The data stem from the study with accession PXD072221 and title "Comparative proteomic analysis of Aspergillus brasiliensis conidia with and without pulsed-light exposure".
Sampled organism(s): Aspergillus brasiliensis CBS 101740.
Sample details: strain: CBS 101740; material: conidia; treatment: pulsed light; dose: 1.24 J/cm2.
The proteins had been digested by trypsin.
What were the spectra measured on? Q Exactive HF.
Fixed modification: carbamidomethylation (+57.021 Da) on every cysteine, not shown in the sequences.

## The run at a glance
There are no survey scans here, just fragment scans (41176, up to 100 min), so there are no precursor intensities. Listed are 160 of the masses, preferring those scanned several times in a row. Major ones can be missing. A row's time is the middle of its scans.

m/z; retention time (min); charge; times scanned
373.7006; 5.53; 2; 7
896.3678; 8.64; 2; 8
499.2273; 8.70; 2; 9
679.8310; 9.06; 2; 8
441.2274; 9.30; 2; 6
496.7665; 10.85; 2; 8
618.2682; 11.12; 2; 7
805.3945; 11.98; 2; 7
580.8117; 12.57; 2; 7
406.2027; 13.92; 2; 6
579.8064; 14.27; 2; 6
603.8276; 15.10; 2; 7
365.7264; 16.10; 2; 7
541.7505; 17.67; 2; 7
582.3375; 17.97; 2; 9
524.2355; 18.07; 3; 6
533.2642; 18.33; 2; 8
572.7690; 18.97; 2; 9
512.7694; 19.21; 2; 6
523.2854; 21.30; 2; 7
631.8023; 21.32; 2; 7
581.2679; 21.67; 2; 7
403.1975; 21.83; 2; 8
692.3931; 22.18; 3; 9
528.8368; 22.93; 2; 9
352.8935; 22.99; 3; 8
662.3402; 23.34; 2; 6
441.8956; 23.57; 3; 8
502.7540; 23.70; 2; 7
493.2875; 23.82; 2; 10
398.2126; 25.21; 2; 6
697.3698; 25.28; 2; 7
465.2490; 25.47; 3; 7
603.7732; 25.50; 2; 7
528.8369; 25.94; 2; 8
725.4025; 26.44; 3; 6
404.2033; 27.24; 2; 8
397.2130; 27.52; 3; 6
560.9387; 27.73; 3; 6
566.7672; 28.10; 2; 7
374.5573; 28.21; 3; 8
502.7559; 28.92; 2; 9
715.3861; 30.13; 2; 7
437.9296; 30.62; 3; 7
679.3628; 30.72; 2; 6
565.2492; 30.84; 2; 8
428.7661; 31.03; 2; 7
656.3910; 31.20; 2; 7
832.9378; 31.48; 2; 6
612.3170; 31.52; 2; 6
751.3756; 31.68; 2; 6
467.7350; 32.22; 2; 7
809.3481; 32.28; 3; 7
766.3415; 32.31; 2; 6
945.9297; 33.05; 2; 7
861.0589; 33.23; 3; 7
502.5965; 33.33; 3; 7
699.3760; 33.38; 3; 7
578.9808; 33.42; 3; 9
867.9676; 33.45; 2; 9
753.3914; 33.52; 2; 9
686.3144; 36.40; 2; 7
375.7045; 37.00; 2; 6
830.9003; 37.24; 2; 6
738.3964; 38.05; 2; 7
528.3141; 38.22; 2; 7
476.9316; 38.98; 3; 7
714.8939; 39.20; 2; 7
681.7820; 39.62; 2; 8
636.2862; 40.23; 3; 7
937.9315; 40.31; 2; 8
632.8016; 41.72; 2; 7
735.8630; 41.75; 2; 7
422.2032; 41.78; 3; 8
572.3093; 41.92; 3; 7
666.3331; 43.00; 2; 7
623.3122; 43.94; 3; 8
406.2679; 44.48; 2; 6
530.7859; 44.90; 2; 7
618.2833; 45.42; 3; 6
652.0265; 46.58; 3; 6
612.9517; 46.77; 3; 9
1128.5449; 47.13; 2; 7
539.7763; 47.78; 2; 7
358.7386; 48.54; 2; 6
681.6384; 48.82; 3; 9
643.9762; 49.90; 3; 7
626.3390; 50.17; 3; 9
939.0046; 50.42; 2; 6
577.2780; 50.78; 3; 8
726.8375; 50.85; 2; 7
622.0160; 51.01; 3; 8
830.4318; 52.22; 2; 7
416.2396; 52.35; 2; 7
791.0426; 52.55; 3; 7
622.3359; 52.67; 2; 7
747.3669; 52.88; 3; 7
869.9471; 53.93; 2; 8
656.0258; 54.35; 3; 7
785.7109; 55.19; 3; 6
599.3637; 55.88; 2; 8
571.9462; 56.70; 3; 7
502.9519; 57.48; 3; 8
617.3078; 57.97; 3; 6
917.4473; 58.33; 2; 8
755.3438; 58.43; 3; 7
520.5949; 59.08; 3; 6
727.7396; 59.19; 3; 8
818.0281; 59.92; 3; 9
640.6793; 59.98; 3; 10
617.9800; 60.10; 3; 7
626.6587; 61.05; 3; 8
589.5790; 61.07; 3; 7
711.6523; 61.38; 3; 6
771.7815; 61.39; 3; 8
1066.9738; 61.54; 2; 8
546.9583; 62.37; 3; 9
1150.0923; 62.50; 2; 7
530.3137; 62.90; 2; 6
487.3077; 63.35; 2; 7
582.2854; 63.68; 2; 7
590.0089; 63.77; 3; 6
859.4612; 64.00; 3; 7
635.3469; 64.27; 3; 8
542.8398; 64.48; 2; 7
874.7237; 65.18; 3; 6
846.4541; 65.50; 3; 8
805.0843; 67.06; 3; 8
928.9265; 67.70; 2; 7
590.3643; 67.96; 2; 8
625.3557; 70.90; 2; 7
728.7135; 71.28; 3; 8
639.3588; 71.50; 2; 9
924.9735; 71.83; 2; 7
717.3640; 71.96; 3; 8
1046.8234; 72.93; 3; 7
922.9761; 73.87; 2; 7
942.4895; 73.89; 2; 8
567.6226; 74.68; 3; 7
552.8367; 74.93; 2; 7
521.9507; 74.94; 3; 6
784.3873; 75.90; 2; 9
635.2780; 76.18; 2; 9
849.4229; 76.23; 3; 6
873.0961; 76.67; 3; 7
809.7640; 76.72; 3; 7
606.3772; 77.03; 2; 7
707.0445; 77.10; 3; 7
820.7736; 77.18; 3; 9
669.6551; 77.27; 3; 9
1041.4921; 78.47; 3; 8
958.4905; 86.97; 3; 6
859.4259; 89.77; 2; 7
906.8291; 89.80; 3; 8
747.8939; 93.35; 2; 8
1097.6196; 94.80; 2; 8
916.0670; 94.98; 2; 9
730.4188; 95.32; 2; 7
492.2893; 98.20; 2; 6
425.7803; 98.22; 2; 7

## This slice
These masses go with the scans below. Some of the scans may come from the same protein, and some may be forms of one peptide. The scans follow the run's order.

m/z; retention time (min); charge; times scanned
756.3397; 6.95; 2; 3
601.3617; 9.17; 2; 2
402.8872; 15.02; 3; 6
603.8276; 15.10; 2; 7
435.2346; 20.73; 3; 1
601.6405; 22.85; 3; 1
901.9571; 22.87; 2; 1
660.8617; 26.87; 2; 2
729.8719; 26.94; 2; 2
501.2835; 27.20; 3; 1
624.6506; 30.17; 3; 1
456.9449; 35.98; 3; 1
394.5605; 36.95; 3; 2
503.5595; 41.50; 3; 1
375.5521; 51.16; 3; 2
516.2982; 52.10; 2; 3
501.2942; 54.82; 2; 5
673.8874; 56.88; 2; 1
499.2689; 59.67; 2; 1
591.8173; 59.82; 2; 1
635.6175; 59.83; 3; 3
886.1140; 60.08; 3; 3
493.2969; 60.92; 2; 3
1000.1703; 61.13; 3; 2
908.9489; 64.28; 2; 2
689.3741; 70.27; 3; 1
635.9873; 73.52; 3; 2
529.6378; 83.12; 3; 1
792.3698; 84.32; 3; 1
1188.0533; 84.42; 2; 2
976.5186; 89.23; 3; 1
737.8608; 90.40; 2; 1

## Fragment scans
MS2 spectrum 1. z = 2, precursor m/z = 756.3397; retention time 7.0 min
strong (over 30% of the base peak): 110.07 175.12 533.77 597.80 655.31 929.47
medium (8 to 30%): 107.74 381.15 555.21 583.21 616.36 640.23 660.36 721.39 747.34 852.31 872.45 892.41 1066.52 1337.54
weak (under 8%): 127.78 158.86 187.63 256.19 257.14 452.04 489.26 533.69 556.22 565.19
Identified fragments: y1 175.12, y5 660.36, y7 872.45, y8 929.47, y9 1066.52, y9++ 533.77, y11++ 597.80, y12++ 655.31, b6 583.21, b7 640.23, b9 852.31, b13 1337.54, a6 555.21, precursor-H2O++ 747.34, internal DGAH 381.15, imm H 110.07
Peptide: SDDGAHGPDEKLDR
Match confidence: 0.99
Source protein: Peptidase M20 dimerisation domain-containing protein (ASPBRDRAFT_164186, A0A1L9U3D3)

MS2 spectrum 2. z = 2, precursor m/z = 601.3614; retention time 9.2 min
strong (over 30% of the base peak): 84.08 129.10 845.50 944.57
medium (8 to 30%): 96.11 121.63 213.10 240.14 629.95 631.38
Identified fragments: y5 631.38, y7 845.50, y8 944.57, y1-H2O 129.10, b2-H2O 240.14, imm K-NH3 84.08
Peptide: KEVTLLQDKK
Match confidence: 0.90
Source protein: Zn(2)-C6 fungal-type domain-containing protein (ASPBRDRAFT_54896, A0A1L9UJ56)

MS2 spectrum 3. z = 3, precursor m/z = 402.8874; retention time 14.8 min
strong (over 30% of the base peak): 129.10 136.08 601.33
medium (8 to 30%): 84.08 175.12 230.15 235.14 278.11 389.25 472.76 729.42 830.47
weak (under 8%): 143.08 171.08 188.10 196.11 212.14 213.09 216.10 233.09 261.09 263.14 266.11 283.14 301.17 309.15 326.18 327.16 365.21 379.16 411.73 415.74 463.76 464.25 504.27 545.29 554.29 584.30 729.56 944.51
Identified fragments: y1 175.12, y3 389.25, y4 504.27, y5 601.33, y5++ 301.17, y6 729.42, y6++ 365.21, y7 830.47, y7++ 415.74, y8 944.51, y8++ 472.76, y9++ 554.29, b2 263.14, y5-NH3 584.30, y8-H2O++ 463.76, y8-NH3++ 464.25, y9-H2O++ 545.29, a2 235.14, internal NT-CO 188.10, internal TK-H2O 212.14, internal PD 213.09, internal NT 216.10, internal TK 230.15, internal YN 278.11, internal YNT 379.16, imm K-NH3 84.08, imm Y 136.08
Peptide: VYNTKPDLTR
Match confidence: 0.99
Source protein: Peptidase M20 dimerisation domain-containing protein (ASPBRDRAFT_164186, A0A1L9U3D3)

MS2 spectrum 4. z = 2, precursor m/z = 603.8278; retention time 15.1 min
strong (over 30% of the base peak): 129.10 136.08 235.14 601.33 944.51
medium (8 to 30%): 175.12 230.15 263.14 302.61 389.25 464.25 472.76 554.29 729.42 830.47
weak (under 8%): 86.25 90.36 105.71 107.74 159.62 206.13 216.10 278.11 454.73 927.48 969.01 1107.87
The same neutral mass as scan 3, at another charge and at about the same time. The peaks in common include that scan's y1, y3, y5, y6, y7, y8, y8++ and y9++.
Identified fragments: y1 175.12, y3 389.25, y5 601.33, y6 729.42, y7 830.47, y8 944.51, y8++ 472.76, y9++ 554.29, b2 263.14, y8-NH3 927.48, y8-NH3++ 464.25, a2 235.14, internal NT 216.10, internal TK 230.15, internal YN 278.11, imm Y 136.08
Peptide: VYNTKPDLTR
Match confidence: 0.99
Source protein: Peptidase M20 dimerisation domain-containing protein (ASPBRDRAFT_164186, A0A1L9U3D3)

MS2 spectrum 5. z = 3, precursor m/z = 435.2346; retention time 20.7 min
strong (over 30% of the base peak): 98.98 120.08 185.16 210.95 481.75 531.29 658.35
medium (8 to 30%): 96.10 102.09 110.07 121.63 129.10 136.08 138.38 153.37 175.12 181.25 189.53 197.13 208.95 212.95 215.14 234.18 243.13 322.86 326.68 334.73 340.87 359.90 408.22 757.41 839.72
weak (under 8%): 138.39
Identified fragments: y1 175.12, y5++ 326.68, y6++ 408.22, y7++ 481.75, y8++ 531.29, b2 243.13, a2 215.14, imm H 110.07, imm F 120.08, imm Y 136.08
Peptide: ELVFYHRPSR
Match confidence: 0.99
Source protein: Non-structural maintenance of chromosomes element 4 (ASPBRDRAFT_74502, A0A1L9ULG7)

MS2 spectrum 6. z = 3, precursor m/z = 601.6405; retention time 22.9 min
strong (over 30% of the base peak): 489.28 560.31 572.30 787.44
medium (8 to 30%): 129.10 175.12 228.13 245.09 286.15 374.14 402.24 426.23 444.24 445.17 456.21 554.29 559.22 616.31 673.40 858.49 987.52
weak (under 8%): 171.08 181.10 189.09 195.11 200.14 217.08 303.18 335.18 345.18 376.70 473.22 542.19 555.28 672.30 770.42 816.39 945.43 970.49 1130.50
Identified fragments: y1 175.12, y2 303.18, y3 402.24, y4 489.28, y5 560.31, y6 673.40, y7 787.44, y9 987.52, y11++ 616.31, b2 217.08, b3 345.18, b4 444.24, b5 572.30, b6++ 335.18, b7 816.39, b8 945.43, b8++ 473.22, b10 1130.50, y2-NH3 286.15, y7-NH3 770.42, y9-NH3 970.49, b4-H2O 426.23, b5-H2O 554.29, b5-NH3 555.28, a2 189.09, internal VQ-CO 200.14, internal VQ 228.13, internal PM[Oxidation] 245.09, internal PM[Oxidation]E 374.14, internal PM[Oxidation]EA 445.17, internal PM[Oxidation]EAN 559.22, internal PM[Oxidation]EANI 672.30
Peptide: TDKVQPM[Oxidation]EANIASVQR
Match confidence: 0.99
Source protein: Thiamine-binding protein domain-containing protein (ASPBRDRAFT_37067, A0A1L9V1Q7)

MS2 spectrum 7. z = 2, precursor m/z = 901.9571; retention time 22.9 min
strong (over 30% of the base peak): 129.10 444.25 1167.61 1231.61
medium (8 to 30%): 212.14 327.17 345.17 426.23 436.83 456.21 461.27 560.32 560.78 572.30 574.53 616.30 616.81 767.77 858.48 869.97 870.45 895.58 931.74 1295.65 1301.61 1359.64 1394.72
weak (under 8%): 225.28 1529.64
The same neutral mass as scan 6, in a different charge state and at about the same time. Recurring here: scan 6's b3, b4, b5, y5 and y11++.
Identified fragments: y5 560.32, y8 858.48, y11 1231.61, y11++ 616.30, b3 345.17, b4 444.25, b5 572.30, y11-CH4SO 1167.61, b3-H2O 327.17, b4-H2O 426.23
Peptide: TDKVQPM[Oxidation]EANIASVQR
Match confidence: 0.90
Source protein: Thiamine-binding protein domain-containing protein (ASPBRDRAFT_37067, A0A1L9V1Q7)

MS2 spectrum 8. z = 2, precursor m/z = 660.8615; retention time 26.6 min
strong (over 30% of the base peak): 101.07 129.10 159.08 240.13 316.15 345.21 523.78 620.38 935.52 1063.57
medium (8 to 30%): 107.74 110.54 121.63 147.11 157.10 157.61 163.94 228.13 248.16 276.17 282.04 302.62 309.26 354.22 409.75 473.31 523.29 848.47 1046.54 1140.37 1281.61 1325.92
Identified fragments: y1 147.11, y2 248.16, y3 345.21, y4 473.31, y5 620.38, y7 848.47, y8 935.52, y9 1063.57, b2 159.08, y1-H2O 129.10, y9-NH3 1046.54, y9-H2O++ 523.29, y9-NH3++ 523.78, b3-H2O 240.13, internal VQ 228.13, internal FK 276.17, internal SDI 316.15, imm Q 101.07
Peptide: ASVQSDIFKPTK
Match confidence: 0.99
Source protein: Isocitrate dehydrogenase [NAD] subunit 1, mitochondrial (ASPBRDRAFT_129332, A0A1L9UGJ5)

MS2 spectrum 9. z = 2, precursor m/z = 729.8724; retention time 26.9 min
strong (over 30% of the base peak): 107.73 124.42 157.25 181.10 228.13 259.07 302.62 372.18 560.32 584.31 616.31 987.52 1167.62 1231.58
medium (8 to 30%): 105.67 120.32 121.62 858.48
Compared with scan 7, the neutral mass is about 344.17 Da lighter. Recurring here: that scan's y5, y8 and y11++. Shifted by that mass: that scan's b5 to 228.13 (b2 here).
Identified fragments: y5 560.32, y8 858.48, y9 987.52, y11++ 616.31, b2 228.13, y11-CH4SO 1167.62, y11-CH4SO++ 584.31
Peptide: VQPM[Oxidation]EANIASVQR
Match confidence: 0.90
Source protein: Thiamine-binding protein domain-containing protein (ASPBRDRAFT_37067, A0A1L9V1Q7)

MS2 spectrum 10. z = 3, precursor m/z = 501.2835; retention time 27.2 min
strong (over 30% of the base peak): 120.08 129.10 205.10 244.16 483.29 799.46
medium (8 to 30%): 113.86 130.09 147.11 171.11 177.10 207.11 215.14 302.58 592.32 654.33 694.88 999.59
Identified fragments: y1 147.11, y2 244.16, y5 483.29, y8 799.46, y14++ 694.88, b2 171.11, y1-H2O 129.10, y1-NH3 130.09, internal GF-CO 177.10, internal GF 205.10, imm F 120.08
Peptide: LGFGQTVSTKPAAPK
Match confidence: 0.99
Source protein: Arf-GAP domain-containing protein (ASPBRDRAFT_55096, A0A1L9UJH8)

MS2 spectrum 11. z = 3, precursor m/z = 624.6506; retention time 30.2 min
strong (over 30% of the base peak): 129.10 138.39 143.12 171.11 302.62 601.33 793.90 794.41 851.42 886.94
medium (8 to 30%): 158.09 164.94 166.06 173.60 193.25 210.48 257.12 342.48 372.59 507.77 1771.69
Identified fragments: y14++ 793.90, y15++ 851.42, y16++ 886.94, b2 171.11, b10++ 507.77, y1-NH3 158.09, a2 143.12, y14++ isotope 794.41
Peptide: VADGSLVTDRWTAHTSR
Match confidence: 0.90
Source protein: Integral membrane bound transporter domain-containing protein (ASPBRDRAFT_117004, A0A1L9UUZ8)

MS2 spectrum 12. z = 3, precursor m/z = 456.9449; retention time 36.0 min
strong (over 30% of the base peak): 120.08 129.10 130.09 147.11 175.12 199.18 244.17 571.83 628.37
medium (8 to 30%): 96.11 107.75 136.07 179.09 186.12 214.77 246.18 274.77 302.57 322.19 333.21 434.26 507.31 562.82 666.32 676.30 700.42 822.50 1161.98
Identified fragments: y1 147.11, y2 246.18, y3 333.21, y4 434.26, y9++ 507.31, y10++ 571.83, y11++ 628.37, b7 822.50, y1-H2O 129.10, y1-NH3 130.09, y10-H2O++ 562.82, a2 199.18
Peptide: LLERPNVLTSVK
Match confidence: 0.99
Source protein: Carrier domain-containing protein (ASPBRDRAFT_131188, A0A1L9UCM5)

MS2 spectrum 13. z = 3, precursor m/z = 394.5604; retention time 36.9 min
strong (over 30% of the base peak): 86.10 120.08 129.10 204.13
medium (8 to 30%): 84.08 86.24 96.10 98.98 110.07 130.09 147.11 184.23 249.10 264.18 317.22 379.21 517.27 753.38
Identified fragments: y1 147.11, y2 204.13, y3 317.22, y1-H2O 129.10, y1-NH3 130.09, imm K-NH3 84.08, imm L/I 86.10
Peptide: KSYAKTWIGK
Match confidence: 0.80
Close rivals: another sequence or form (0.20)
Source protein: Glycerophosphocholine acyltransferase 1 (ASPBRDRAFT_37989, A0A1L9UVH9), if the peptide is right

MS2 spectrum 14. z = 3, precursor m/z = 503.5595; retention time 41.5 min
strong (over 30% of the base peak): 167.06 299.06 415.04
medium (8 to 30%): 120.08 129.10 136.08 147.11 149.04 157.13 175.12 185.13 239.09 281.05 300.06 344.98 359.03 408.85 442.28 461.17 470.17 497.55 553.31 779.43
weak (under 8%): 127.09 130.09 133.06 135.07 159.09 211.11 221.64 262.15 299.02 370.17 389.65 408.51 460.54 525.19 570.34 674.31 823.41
Identified fragments: no assignments
Peptide: unidentified

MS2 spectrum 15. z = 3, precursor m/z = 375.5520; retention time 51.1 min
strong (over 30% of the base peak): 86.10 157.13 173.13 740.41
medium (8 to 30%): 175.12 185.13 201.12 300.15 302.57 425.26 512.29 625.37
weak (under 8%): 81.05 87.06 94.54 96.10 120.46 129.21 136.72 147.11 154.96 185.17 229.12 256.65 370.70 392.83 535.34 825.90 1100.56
Identified fragments: y1 175.12, y3 425.26, y4 512.29, y4++ 256.65, y5 625.37, y6 740.41, y6++ 370.70, b2 201.12, a2 173.13, internal LA-CO 157.13, internal LA 185.13, internal LD 229.12, internal ALD 300.15, imm L/I 86.10
Peptide: SLALDLSHLR
Match confidence: 0.99
Source protein: Carrier domain-containing protein (ASPBRDRAFT_131188, A0A1L9UCM5)

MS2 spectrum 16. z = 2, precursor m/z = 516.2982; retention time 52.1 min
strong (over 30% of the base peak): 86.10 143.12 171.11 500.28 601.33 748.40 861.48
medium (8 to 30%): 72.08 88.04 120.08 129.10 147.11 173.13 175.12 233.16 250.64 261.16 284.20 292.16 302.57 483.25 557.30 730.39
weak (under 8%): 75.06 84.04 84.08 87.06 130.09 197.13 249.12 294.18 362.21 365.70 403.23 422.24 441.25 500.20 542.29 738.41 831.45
Identified fragments: y1 175.12, y3 403.23, y4 500.28, y4++ 250.64, y5 601.33, y6 748.40, y7 861.48, b2 171.11, b3 284.20, y4-NH3 483.25, y5-H2O++ 292.16, y6-H2O 730.39, y6-H2O++ 365.70, y7-H2O++ 422.24, a2 143.12, internal PV 197.13, internal LF-CO 233.16, internal FT 249.12, internal LF 261.16, internal LFT 362.21, imm V 72.08, imm E-H2O 84.04, imm L/I 86.10, imm F 120.08
Peptide: GILFTPVER
Match confidence: 0.99
Source protein: Isocitrate dehydrogenase [NAD] subunit 1, mitochondrial (ASPBRDRAFT_129332, A0A1L9UGJ5)

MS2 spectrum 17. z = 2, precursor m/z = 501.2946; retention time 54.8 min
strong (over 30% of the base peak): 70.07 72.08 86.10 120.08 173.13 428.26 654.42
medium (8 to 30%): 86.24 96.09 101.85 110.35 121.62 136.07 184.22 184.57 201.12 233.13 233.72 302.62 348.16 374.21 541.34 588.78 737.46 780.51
Identified fragments: y4 428.26, y5 541.34, y6 654.42, b2 201.12, b3 348.16, y7-CH4SO 737.46, a2 173.13, imm P 70.07, imm V 72.08, imm L/I 86.10
Peptide: SIM[Oxidation]LLPVGR
Match confidence: 0.99
Source protein: Peptidase M20 dimerisation domain-containing protein (ASPBRDRAFT_164186, A0A1L9U3D3)

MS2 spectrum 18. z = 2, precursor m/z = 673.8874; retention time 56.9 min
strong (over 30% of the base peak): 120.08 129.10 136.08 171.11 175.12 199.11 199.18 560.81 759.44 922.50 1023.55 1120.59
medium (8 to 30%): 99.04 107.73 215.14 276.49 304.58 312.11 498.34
Identified fragments: y1 175.12, y4 498.34, y7 759.44, y8 922.50, y9 1023.55, y10 1120.59, y10++ 560.81, a2 199.18, internal PT-CO 171.11, internal PT 199.11, imm Y 136.08
Peptide: LLPTYSSSPLLR
Match confidence: 0.99
Source protein: Metal-dependent protein hydrolase (ASPBRDRAFT_121786, A0A1L9URD7)

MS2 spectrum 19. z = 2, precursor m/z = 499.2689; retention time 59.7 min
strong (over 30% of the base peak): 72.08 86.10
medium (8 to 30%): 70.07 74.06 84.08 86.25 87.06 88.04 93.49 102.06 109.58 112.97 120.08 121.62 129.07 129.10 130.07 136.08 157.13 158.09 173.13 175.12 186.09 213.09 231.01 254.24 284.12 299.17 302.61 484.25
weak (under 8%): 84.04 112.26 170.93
Identified fragments: no assignments
Peptide: not identified

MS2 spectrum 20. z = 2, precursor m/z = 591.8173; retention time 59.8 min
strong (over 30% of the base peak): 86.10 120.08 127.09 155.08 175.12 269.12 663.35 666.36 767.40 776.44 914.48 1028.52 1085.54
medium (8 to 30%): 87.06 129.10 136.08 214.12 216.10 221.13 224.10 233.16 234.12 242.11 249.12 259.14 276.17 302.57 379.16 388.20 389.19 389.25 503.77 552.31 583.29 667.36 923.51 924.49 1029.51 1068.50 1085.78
Identified fragments: y1 175.12, y6 663.35, y7 776.44, y8 923.51, y9-H2O++ 503.77, b3-H2O 242.11, b4-H2O 389.19, imm L/I 86.10, imm N 87.06, imm F 120.08
Peptide: ASTFIGNVFAR
Match confidence: 0.90
Source protein: Metal-dependent protein hydrolase (ASPBRDRAFT_121786, A0A1L9URD7)

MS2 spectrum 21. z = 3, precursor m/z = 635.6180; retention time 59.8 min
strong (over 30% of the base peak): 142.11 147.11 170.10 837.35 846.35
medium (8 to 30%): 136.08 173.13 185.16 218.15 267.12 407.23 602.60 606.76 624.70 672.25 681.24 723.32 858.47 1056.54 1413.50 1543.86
Identified fragments: no assignments
Peptide: unidentified

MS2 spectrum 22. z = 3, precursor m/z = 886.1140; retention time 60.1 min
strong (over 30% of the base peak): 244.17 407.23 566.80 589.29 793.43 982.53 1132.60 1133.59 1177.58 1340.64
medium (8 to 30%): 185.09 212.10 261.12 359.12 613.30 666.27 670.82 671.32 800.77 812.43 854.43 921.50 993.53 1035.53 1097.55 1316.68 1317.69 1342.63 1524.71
Identified fragments: y2 244.17, y3 407.23, y7 793.43, y8 921.50, y10 1132.60, y10++ 566.80, y12 1316.68, b2 261.12, b7 812.43, b9 982.53, b10 1097.55, b13 1340.64, b13++ 670.82, b15 1524.71, internal PS 185.09, internal PN 212.10, internal N[Deamidated]GAD 359.12, b13++ isotope 671.32, y12 isotope 1317.69
Peptide: YPSLTIHGIN[Deamidated]GADPSPNQTTAIYPK
Match confidence: 0.90
Source protein: Peptidase M20 dimerisation domain-containing protein (ASPBRDRAFT_164186, A0A1L9U3D3)

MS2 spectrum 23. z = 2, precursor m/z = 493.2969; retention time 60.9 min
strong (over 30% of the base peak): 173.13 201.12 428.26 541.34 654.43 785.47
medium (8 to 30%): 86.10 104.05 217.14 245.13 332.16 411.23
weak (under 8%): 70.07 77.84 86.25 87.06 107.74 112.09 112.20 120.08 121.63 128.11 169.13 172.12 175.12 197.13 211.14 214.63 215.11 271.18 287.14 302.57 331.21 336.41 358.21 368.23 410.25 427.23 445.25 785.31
Against scan 17, this peptide measures about 16.00 Da lighter. Recurring here: that scan's b2, y4, y5 and y6. Moved by the same mass: that scan's b3 to 332.16.
Identified fragments: y1 175.12, y3 331.21, y4 428.26, y4++ 214.63, y5 541.34, y5++ 271.18, y6 654.43, y7 785.47, b2 201.12, b3 332.16, b4 445.25, y2-NH3 215.11, y4-H2O 410.25, y4-NH3 411.23, b4-H2O 427.23, a2 173.13, internal PV-CO 169.13, internal PV 197.13, internal LP 211.14, internal IM-CO 217.14, internal IM 245.13, internal IML 358.21, imm P 70.07, imm L/I 86.10, imm M 104.05, imm R-NH3 112.09
Peptide: SIMLLPVGR
Match confidence: 0.99
Source protein: Peptidase M20 dimerisation domain-containing protein (ASPBRDRAFT_164186, A0A1L9U3D3)

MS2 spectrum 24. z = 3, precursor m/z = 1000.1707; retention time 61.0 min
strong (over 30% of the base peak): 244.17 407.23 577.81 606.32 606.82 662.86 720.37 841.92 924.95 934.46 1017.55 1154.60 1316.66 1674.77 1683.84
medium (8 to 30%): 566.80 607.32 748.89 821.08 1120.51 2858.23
Against scan 22, the neutral mass is about 342.17 Da heavier. The peaks in common include that scan's y2, y3, y10++ and y12. Shifted by that mass, divided by the ion's charge: scan 22's b7 to 1154.60 (b9 here), b13++ to 841.92 (b15++ here).
Identified fragments: y2 244.17, y3 407.23, y10++ 566.80, y12 1316.66, y16 1674.77, b8 1017.55, b9 1154.60, b9++ 577.81, b10++ 606.32, b11++ 662.86, b12++ 720.37, b13++ 748.89, b15++ 841.92, b17-H2O++ 924.95, b10++ isotope 606.82
Peptide: WRYPSLTIHGIN[Deamidated]GADPSPNQTTAIYPK
Match confidence: 0.90
Source protein: Peptidase M20 dimerisation domain-containing protein (ASPBRDRAFT_164186, A0A1L9U3D3)

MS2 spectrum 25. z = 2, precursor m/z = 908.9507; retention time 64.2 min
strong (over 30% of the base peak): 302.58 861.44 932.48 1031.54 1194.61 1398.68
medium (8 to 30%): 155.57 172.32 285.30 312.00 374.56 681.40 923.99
Identified fragments: y9 861.44, y10 932.48, y11 1031.54, y12 1194.61, y14 1398.68
Peptide: FSPSGFYVASGDASGIVR
Match confidence: 0.90
Source protein: Integral membrane bound transporter domain-containing protein (ASPBRDRAFT_117004, A0A1L9UUZ8)

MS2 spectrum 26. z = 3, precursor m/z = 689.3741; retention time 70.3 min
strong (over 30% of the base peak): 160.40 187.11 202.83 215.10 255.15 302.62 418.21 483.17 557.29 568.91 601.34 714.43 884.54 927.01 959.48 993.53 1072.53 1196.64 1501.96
Identified fragments: y8 959.48, b2 215.10, b9 993.53, a2 187.11
Peptide: DVVDRPIPTLPDDCLLVK with an M+1 precursor
Match confidence: 0.60
Close rivals: another sequence or form (0.40)
Source protein: Enoyl reductase (ER) domain-containing protein (ASPBRDRAFT_55729, A0A1L9UHI1), if the peptide is right

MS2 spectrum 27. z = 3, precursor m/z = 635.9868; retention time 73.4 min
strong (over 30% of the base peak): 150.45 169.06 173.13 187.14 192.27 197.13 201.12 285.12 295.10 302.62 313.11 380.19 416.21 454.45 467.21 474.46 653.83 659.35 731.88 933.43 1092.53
Identified fragments: y4 416.21, y10 1092.53, y12++ 653.83, y14++ 731.88, b2-H2O 169.06, b4-H2O 313.11, b10-H2O 933.43, internal SI-CO 173.13, internal SI 201.12
Peptide: EGGSIGVTLDIQNALGPDK with a sodium ion in place of a proton (+21.982 Da); the site is not settled
Match confidence: 0.40
Close rivals: another sequence or form (0.60)
Source protein: Peptidase M20 dimerisation domain-containing protein (ASPBRDRAFT_164186, A0A1L9U3D3), if the peptide is right

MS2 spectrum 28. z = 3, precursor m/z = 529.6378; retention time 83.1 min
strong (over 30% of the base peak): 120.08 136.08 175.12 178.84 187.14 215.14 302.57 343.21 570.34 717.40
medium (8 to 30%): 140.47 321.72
Identified fragments: y1 175.12, y3 343.21, y5 570.34, y6 717.40, b2 215.14, a2 187.14, imm F 120.08
Peptide: TLIEADLLFNLPAR with an M+1 precursor
Match confidence: 0.90
Source protein: Non-structural maintenance of chromosomes element 4 (ASPBRDRAFT_74502, A0A1L9ULG7)

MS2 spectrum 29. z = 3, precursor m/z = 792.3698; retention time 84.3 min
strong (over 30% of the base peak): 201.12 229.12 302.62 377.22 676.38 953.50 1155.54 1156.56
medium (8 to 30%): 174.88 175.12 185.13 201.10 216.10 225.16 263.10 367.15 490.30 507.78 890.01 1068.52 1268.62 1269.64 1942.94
Identified fragments: y1 175.12, y3 377.22, y4 490.30, y5 676.38, y7 953.50, y8 1068.52, y9 1155.54, y10 1268.62, b2 229.12, a2 201.12, internal TN 216.10, y10 isotope 1269.64
Peptide: DIFTNVDAACISDNYWLTTR
Match confidence: 0.90
Source protein: Peptidase M20 dimerisation domain-containing protein (ASPBRDRAFT_164186, A0A1L9U3D3)

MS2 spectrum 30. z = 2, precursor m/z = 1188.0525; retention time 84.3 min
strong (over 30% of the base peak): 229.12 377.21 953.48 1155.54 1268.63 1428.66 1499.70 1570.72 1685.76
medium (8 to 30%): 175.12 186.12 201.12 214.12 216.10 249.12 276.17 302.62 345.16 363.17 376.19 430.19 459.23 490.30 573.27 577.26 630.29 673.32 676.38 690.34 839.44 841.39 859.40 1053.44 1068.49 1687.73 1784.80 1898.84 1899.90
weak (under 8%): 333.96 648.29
Same neutral mass as scan 29, at another charge and at about the same time. Recurring here: that scan's b2, y1, y3, y4, y5, y7, y9 and y10.
Identified fragments: y1 175.12, y2 276.17, y3 377.21, y4 490.30, y5 676.38, y6 839.44, y7 953.48, y8 1068.49, y9 1155.54, y10 1268.63, y11 1428.66, y12 1499.70, y13 1570.72, y14 1685.76, y15 1784.80, b2 229.12, b3 376.19, b6 690.34, b4-H2O 459.23, b5-H2O 573.27, b6-NH3 673.32, a2 201.12, internal NV-CO 186.12, internal NV 214.12, internal TN 216.10, internal FT 249.12, internal ACI 345.16, internal FTN 363.17, internal TNVD 430.19
Peptide: DIFTNVDAACISDNYWLTTR
Match confidence: 0.99
Source protein: Peptidase M20 dimerisation domain-containing protein (ASPBRDRAFT_164186, A0A1L9U3D3)

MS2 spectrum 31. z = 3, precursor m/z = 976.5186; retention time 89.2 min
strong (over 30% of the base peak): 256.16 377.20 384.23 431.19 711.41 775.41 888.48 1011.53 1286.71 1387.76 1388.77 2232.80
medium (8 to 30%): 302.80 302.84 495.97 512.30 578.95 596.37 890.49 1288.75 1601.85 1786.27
Identified fragments: y3 377.20, y7 775.41, y8 888.48, y12 1286.71, y13 1387.76, y15 1601.85, b3 256.16, b5 384.23, b8 711.41, b10 1011.53, internal PAFD 431.19, internal PSTLI 512.30, y13 isotope 1388.77
Peptide: IAAAGIDVWNPAFDVTPSTLIDGIITEK
Match confidence: 0.90
Source protein: Methylthioribose-1-phosphate isomerase (MRI1, A0A1L9UGK1)

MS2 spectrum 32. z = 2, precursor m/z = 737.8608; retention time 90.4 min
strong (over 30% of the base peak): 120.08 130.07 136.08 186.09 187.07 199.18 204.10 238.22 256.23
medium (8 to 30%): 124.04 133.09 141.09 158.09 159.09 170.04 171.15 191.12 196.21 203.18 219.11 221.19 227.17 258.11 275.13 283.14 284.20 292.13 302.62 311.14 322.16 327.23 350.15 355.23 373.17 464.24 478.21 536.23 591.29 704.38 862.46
Identified fragments: y2 204.10, y3 275.13, b2 227.17, b3 284.20, b4 355.23, b6 704.38, y2-H2O 186.09, y2-NH3 187.07, y3-NH3 258.11, a2 199.18, internal FA-CO 191.12, internal FA 219.11, internal YF-CO 283.14, internal GAY 292.13, internal YF 311.14, internal YW-CO 322.16, internal YW 350.15, internal WW 373.17, internal GAYW 478.21, internal YWW 536.23, imm F 120.08, imm Y 136.08, imm W 159.09
Peptide: LLGAYWWYFANA
Match confidence: 0.99
Source protein: Peptidase M20 dimerisation domain-containing protein (ASPBRDRAFT_164186, A0A1L9U3D3)

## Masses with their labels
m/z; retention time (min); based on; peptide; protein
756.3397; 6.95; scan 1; SDDGAHGPDEKLDR; Peptidase M20 dimerisation domain-containing protein (A0A1L9U3D3)
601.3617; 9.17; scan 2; KEVTLLQDKK; Zn(2)-C6 fungal-type domain-containing protein (A0A1L9UJ56)
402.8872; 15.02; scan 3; VYNTKPDLTR; Peptidase M20 dimerisation domain-containing protein (A0A1L9U3D3)
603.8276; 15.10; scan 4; VYNTKPDLTR; Peptidase M20 dimerisation domain-containing protein (A0A1L9U3D3)
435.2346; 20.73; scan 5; ELVFYHRPSR; Non-structural maintenance of chromosomes element 4 (A0A1L9ULG7)
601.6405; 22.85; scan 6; TDKVQPM[Oxidation]EANIASVQR; Thiamine-binding protein domain-containing protein (A0A1L9V1Q7)
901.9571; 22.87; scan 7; TDKVQPM[Oxidation]EANIASVQR; Thiamine-binding protein domain-containing protein (A0A1L9V1Q7)
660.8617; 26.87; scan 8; ASVQSDIFKPTK; Isocitrate dehydrogenase [NAD] subunit 1, mitochondrial (A0A1L9UGJ5)
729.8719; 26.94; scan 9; VQPM[Oxidation]EANIASVQR; Thiamine-binding protein domain-containing protein (A0A1L9V1Q7)
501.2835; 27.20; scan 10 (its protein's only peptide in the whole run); LGFGQTVSTKPAAPK; Arf-GAP domain-containing protein (A0A1L9UJH8) (rests on one peptide)
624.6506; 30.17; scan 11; VADGSLVTDRWTAHTSR; Integral membrane bound transporter domain-containing protein (A0A1L9UUZ8)
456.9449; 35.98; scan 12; LLERPNVLTSVK; Carrier domain-containing protein (A0A1L9UCM5)
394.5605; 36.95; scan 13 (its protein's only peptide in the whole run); KSYAKTWIGK (uncertain); Glycerophosphocholine acyltransferase 1 (A0A1L9UVH9), if the peptide is right (rests on one peptide)
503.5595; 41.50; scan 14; unassigned; -
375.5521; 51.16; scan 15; SLALDLSHLR; Carrier domain-containing protein (A0A1L9UCM5)
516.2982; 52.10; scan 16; GILFTPVER; Isocitrate dehydrogenase [NAD] subunit 1, mitochondrial (A0A1L9UGJ5)
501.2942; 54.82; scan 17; SIM[Oxidation]LLPVGR; Peptidase M20 dimerisation domain-containing protein (A0A1L9U3D3)
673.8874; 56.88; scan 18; LLPTYSSSPLLR; Metal-dependent protein hydrolase (A0A1L9URD7)
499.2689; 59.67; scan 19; unassigned; -
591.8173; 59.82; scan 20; ASTFIGNVFAR; Metal-dependent protein hydrolase (A0A1L9URD7)
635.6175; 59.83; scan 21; unassigned; -
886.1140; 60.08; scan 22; YPSLTIHGIN[Deamidated]GADPSPNQTTAIYPK; Peptidase M20 dimerisation domain-containing protein (A0A1L9U3D3)
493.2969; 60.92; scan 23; SIMLLPVGR; Peptidase M20 dimerisation domain-containing protein (A0A1L9U3D3)
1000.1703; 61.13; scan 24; WRYPSLTIHGIN[Deamidated]GADPSPNQTTAIYPK; Peptidase M20 dimerisation domain-containing protein (A0A1L9U3D3)
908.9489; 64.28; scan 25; FSPSGFYVASGDASGIVR; Integral membrane bound transporter domain-containing protein (A0A1L9UUZ8)
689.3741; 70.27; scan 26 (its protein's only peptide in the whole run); DVVDRPIPTLPDDCLLVK with an M+1 precursor (uncertain); Enoyl reductase (ER) domain-containing protein (A0A1L9UHI1), if the peptide is right (rests on one peptide)
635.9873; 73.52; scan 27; EGGSIGVTLDIQNALGPDK, carrying a sodium ion in place of a proton (+21.982 Da) at an undetermined site (only a guess); Peptidase M20 dimerisation domain-containing protein (A0A1L9U3D3), if the peptide is right
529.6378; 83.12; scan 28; TLIEADLLFNLPAR with an M+1 precursor; Non-structural maintenance of chromosomes element 4 (A0A1L9ULG7)
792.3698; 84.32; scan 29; DIFTNVDAACISDNYWLTTR; Peptidase M20 dimerisation domain-containing protein (A0A1L9U3D3)
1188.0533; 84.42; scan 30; DIFTNVDAACISDNYWLTTR; Peptidase M20 dimerisation domain-containing protein (A0A1L9U3D3)
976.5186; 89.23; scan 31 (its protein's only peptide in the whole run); IAAAGIDVWNPAFDVTPSTLIDGIITEK; MRI1 (rests on one peptide)
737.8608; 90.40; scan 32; LLGAYWWYFANA; Peptidase M20 dimerisation domain-containing protein (A0A1L9U3D3)

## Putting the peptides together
- Scans 1, 3, 4, 17, 22, 23, 24, 29, 30 and 32: 7 peptides of Peptidase M20 dimerisation domain-containing protein (ASPBRDRAFT_164186, A0A1L9U3D3). These scans cover residues 143-162, 276-302, 372-381, 401-423 and 432-443 of its 443 residues. Scan 27 may belong here too.
- Scans 5 and 28: 2 peptides of Non-structural maintenance of chromosomes element 4 (ASPBRDRAFT_74502, A0A1L9ULG7). These scans cover residues 555-578 of its 671 residues.
- Scans 6, 7 and 9: 2 peptides of Thiamine-binding protein domain-containing protein (ASPBRDRAFT_37067, A0A1L9V1Q7). These scans cover residues 93-108 of its 112 residues.
- Scans 8 and 16: 2 peptides of Isocitrate dehydrogenase [NAD] subunit 1, mitochondrial (ASPBRDRAFT_129332, A0A1L9UGJ5). These scans cover residues 33-44 and 115-123 of its 385 residues.
- Scans 11 and 25: 2 peptides of Integral membrane bound transporter domain-containing protein (ASPBRDRAFT_117004, A0A1L9UUZ8). These scans cover residues 41-58 and 497-513 of its 2004 residues.
- Scans 12 and 15: 2 peptides of Carrier domain-containing protein (ASPBRDRAFT_131188, A0A1L9UCM5). These scans cover residues 109-120 and 277-286 of its 925 residues.
- Scans 18 and 20: 2 peptides of Metal-dependent protein hydrolase (ASPBRDRAFT_121786, A0A1L9URD7). These scans cover residues 45-56 and 204-214 of its 371 residues.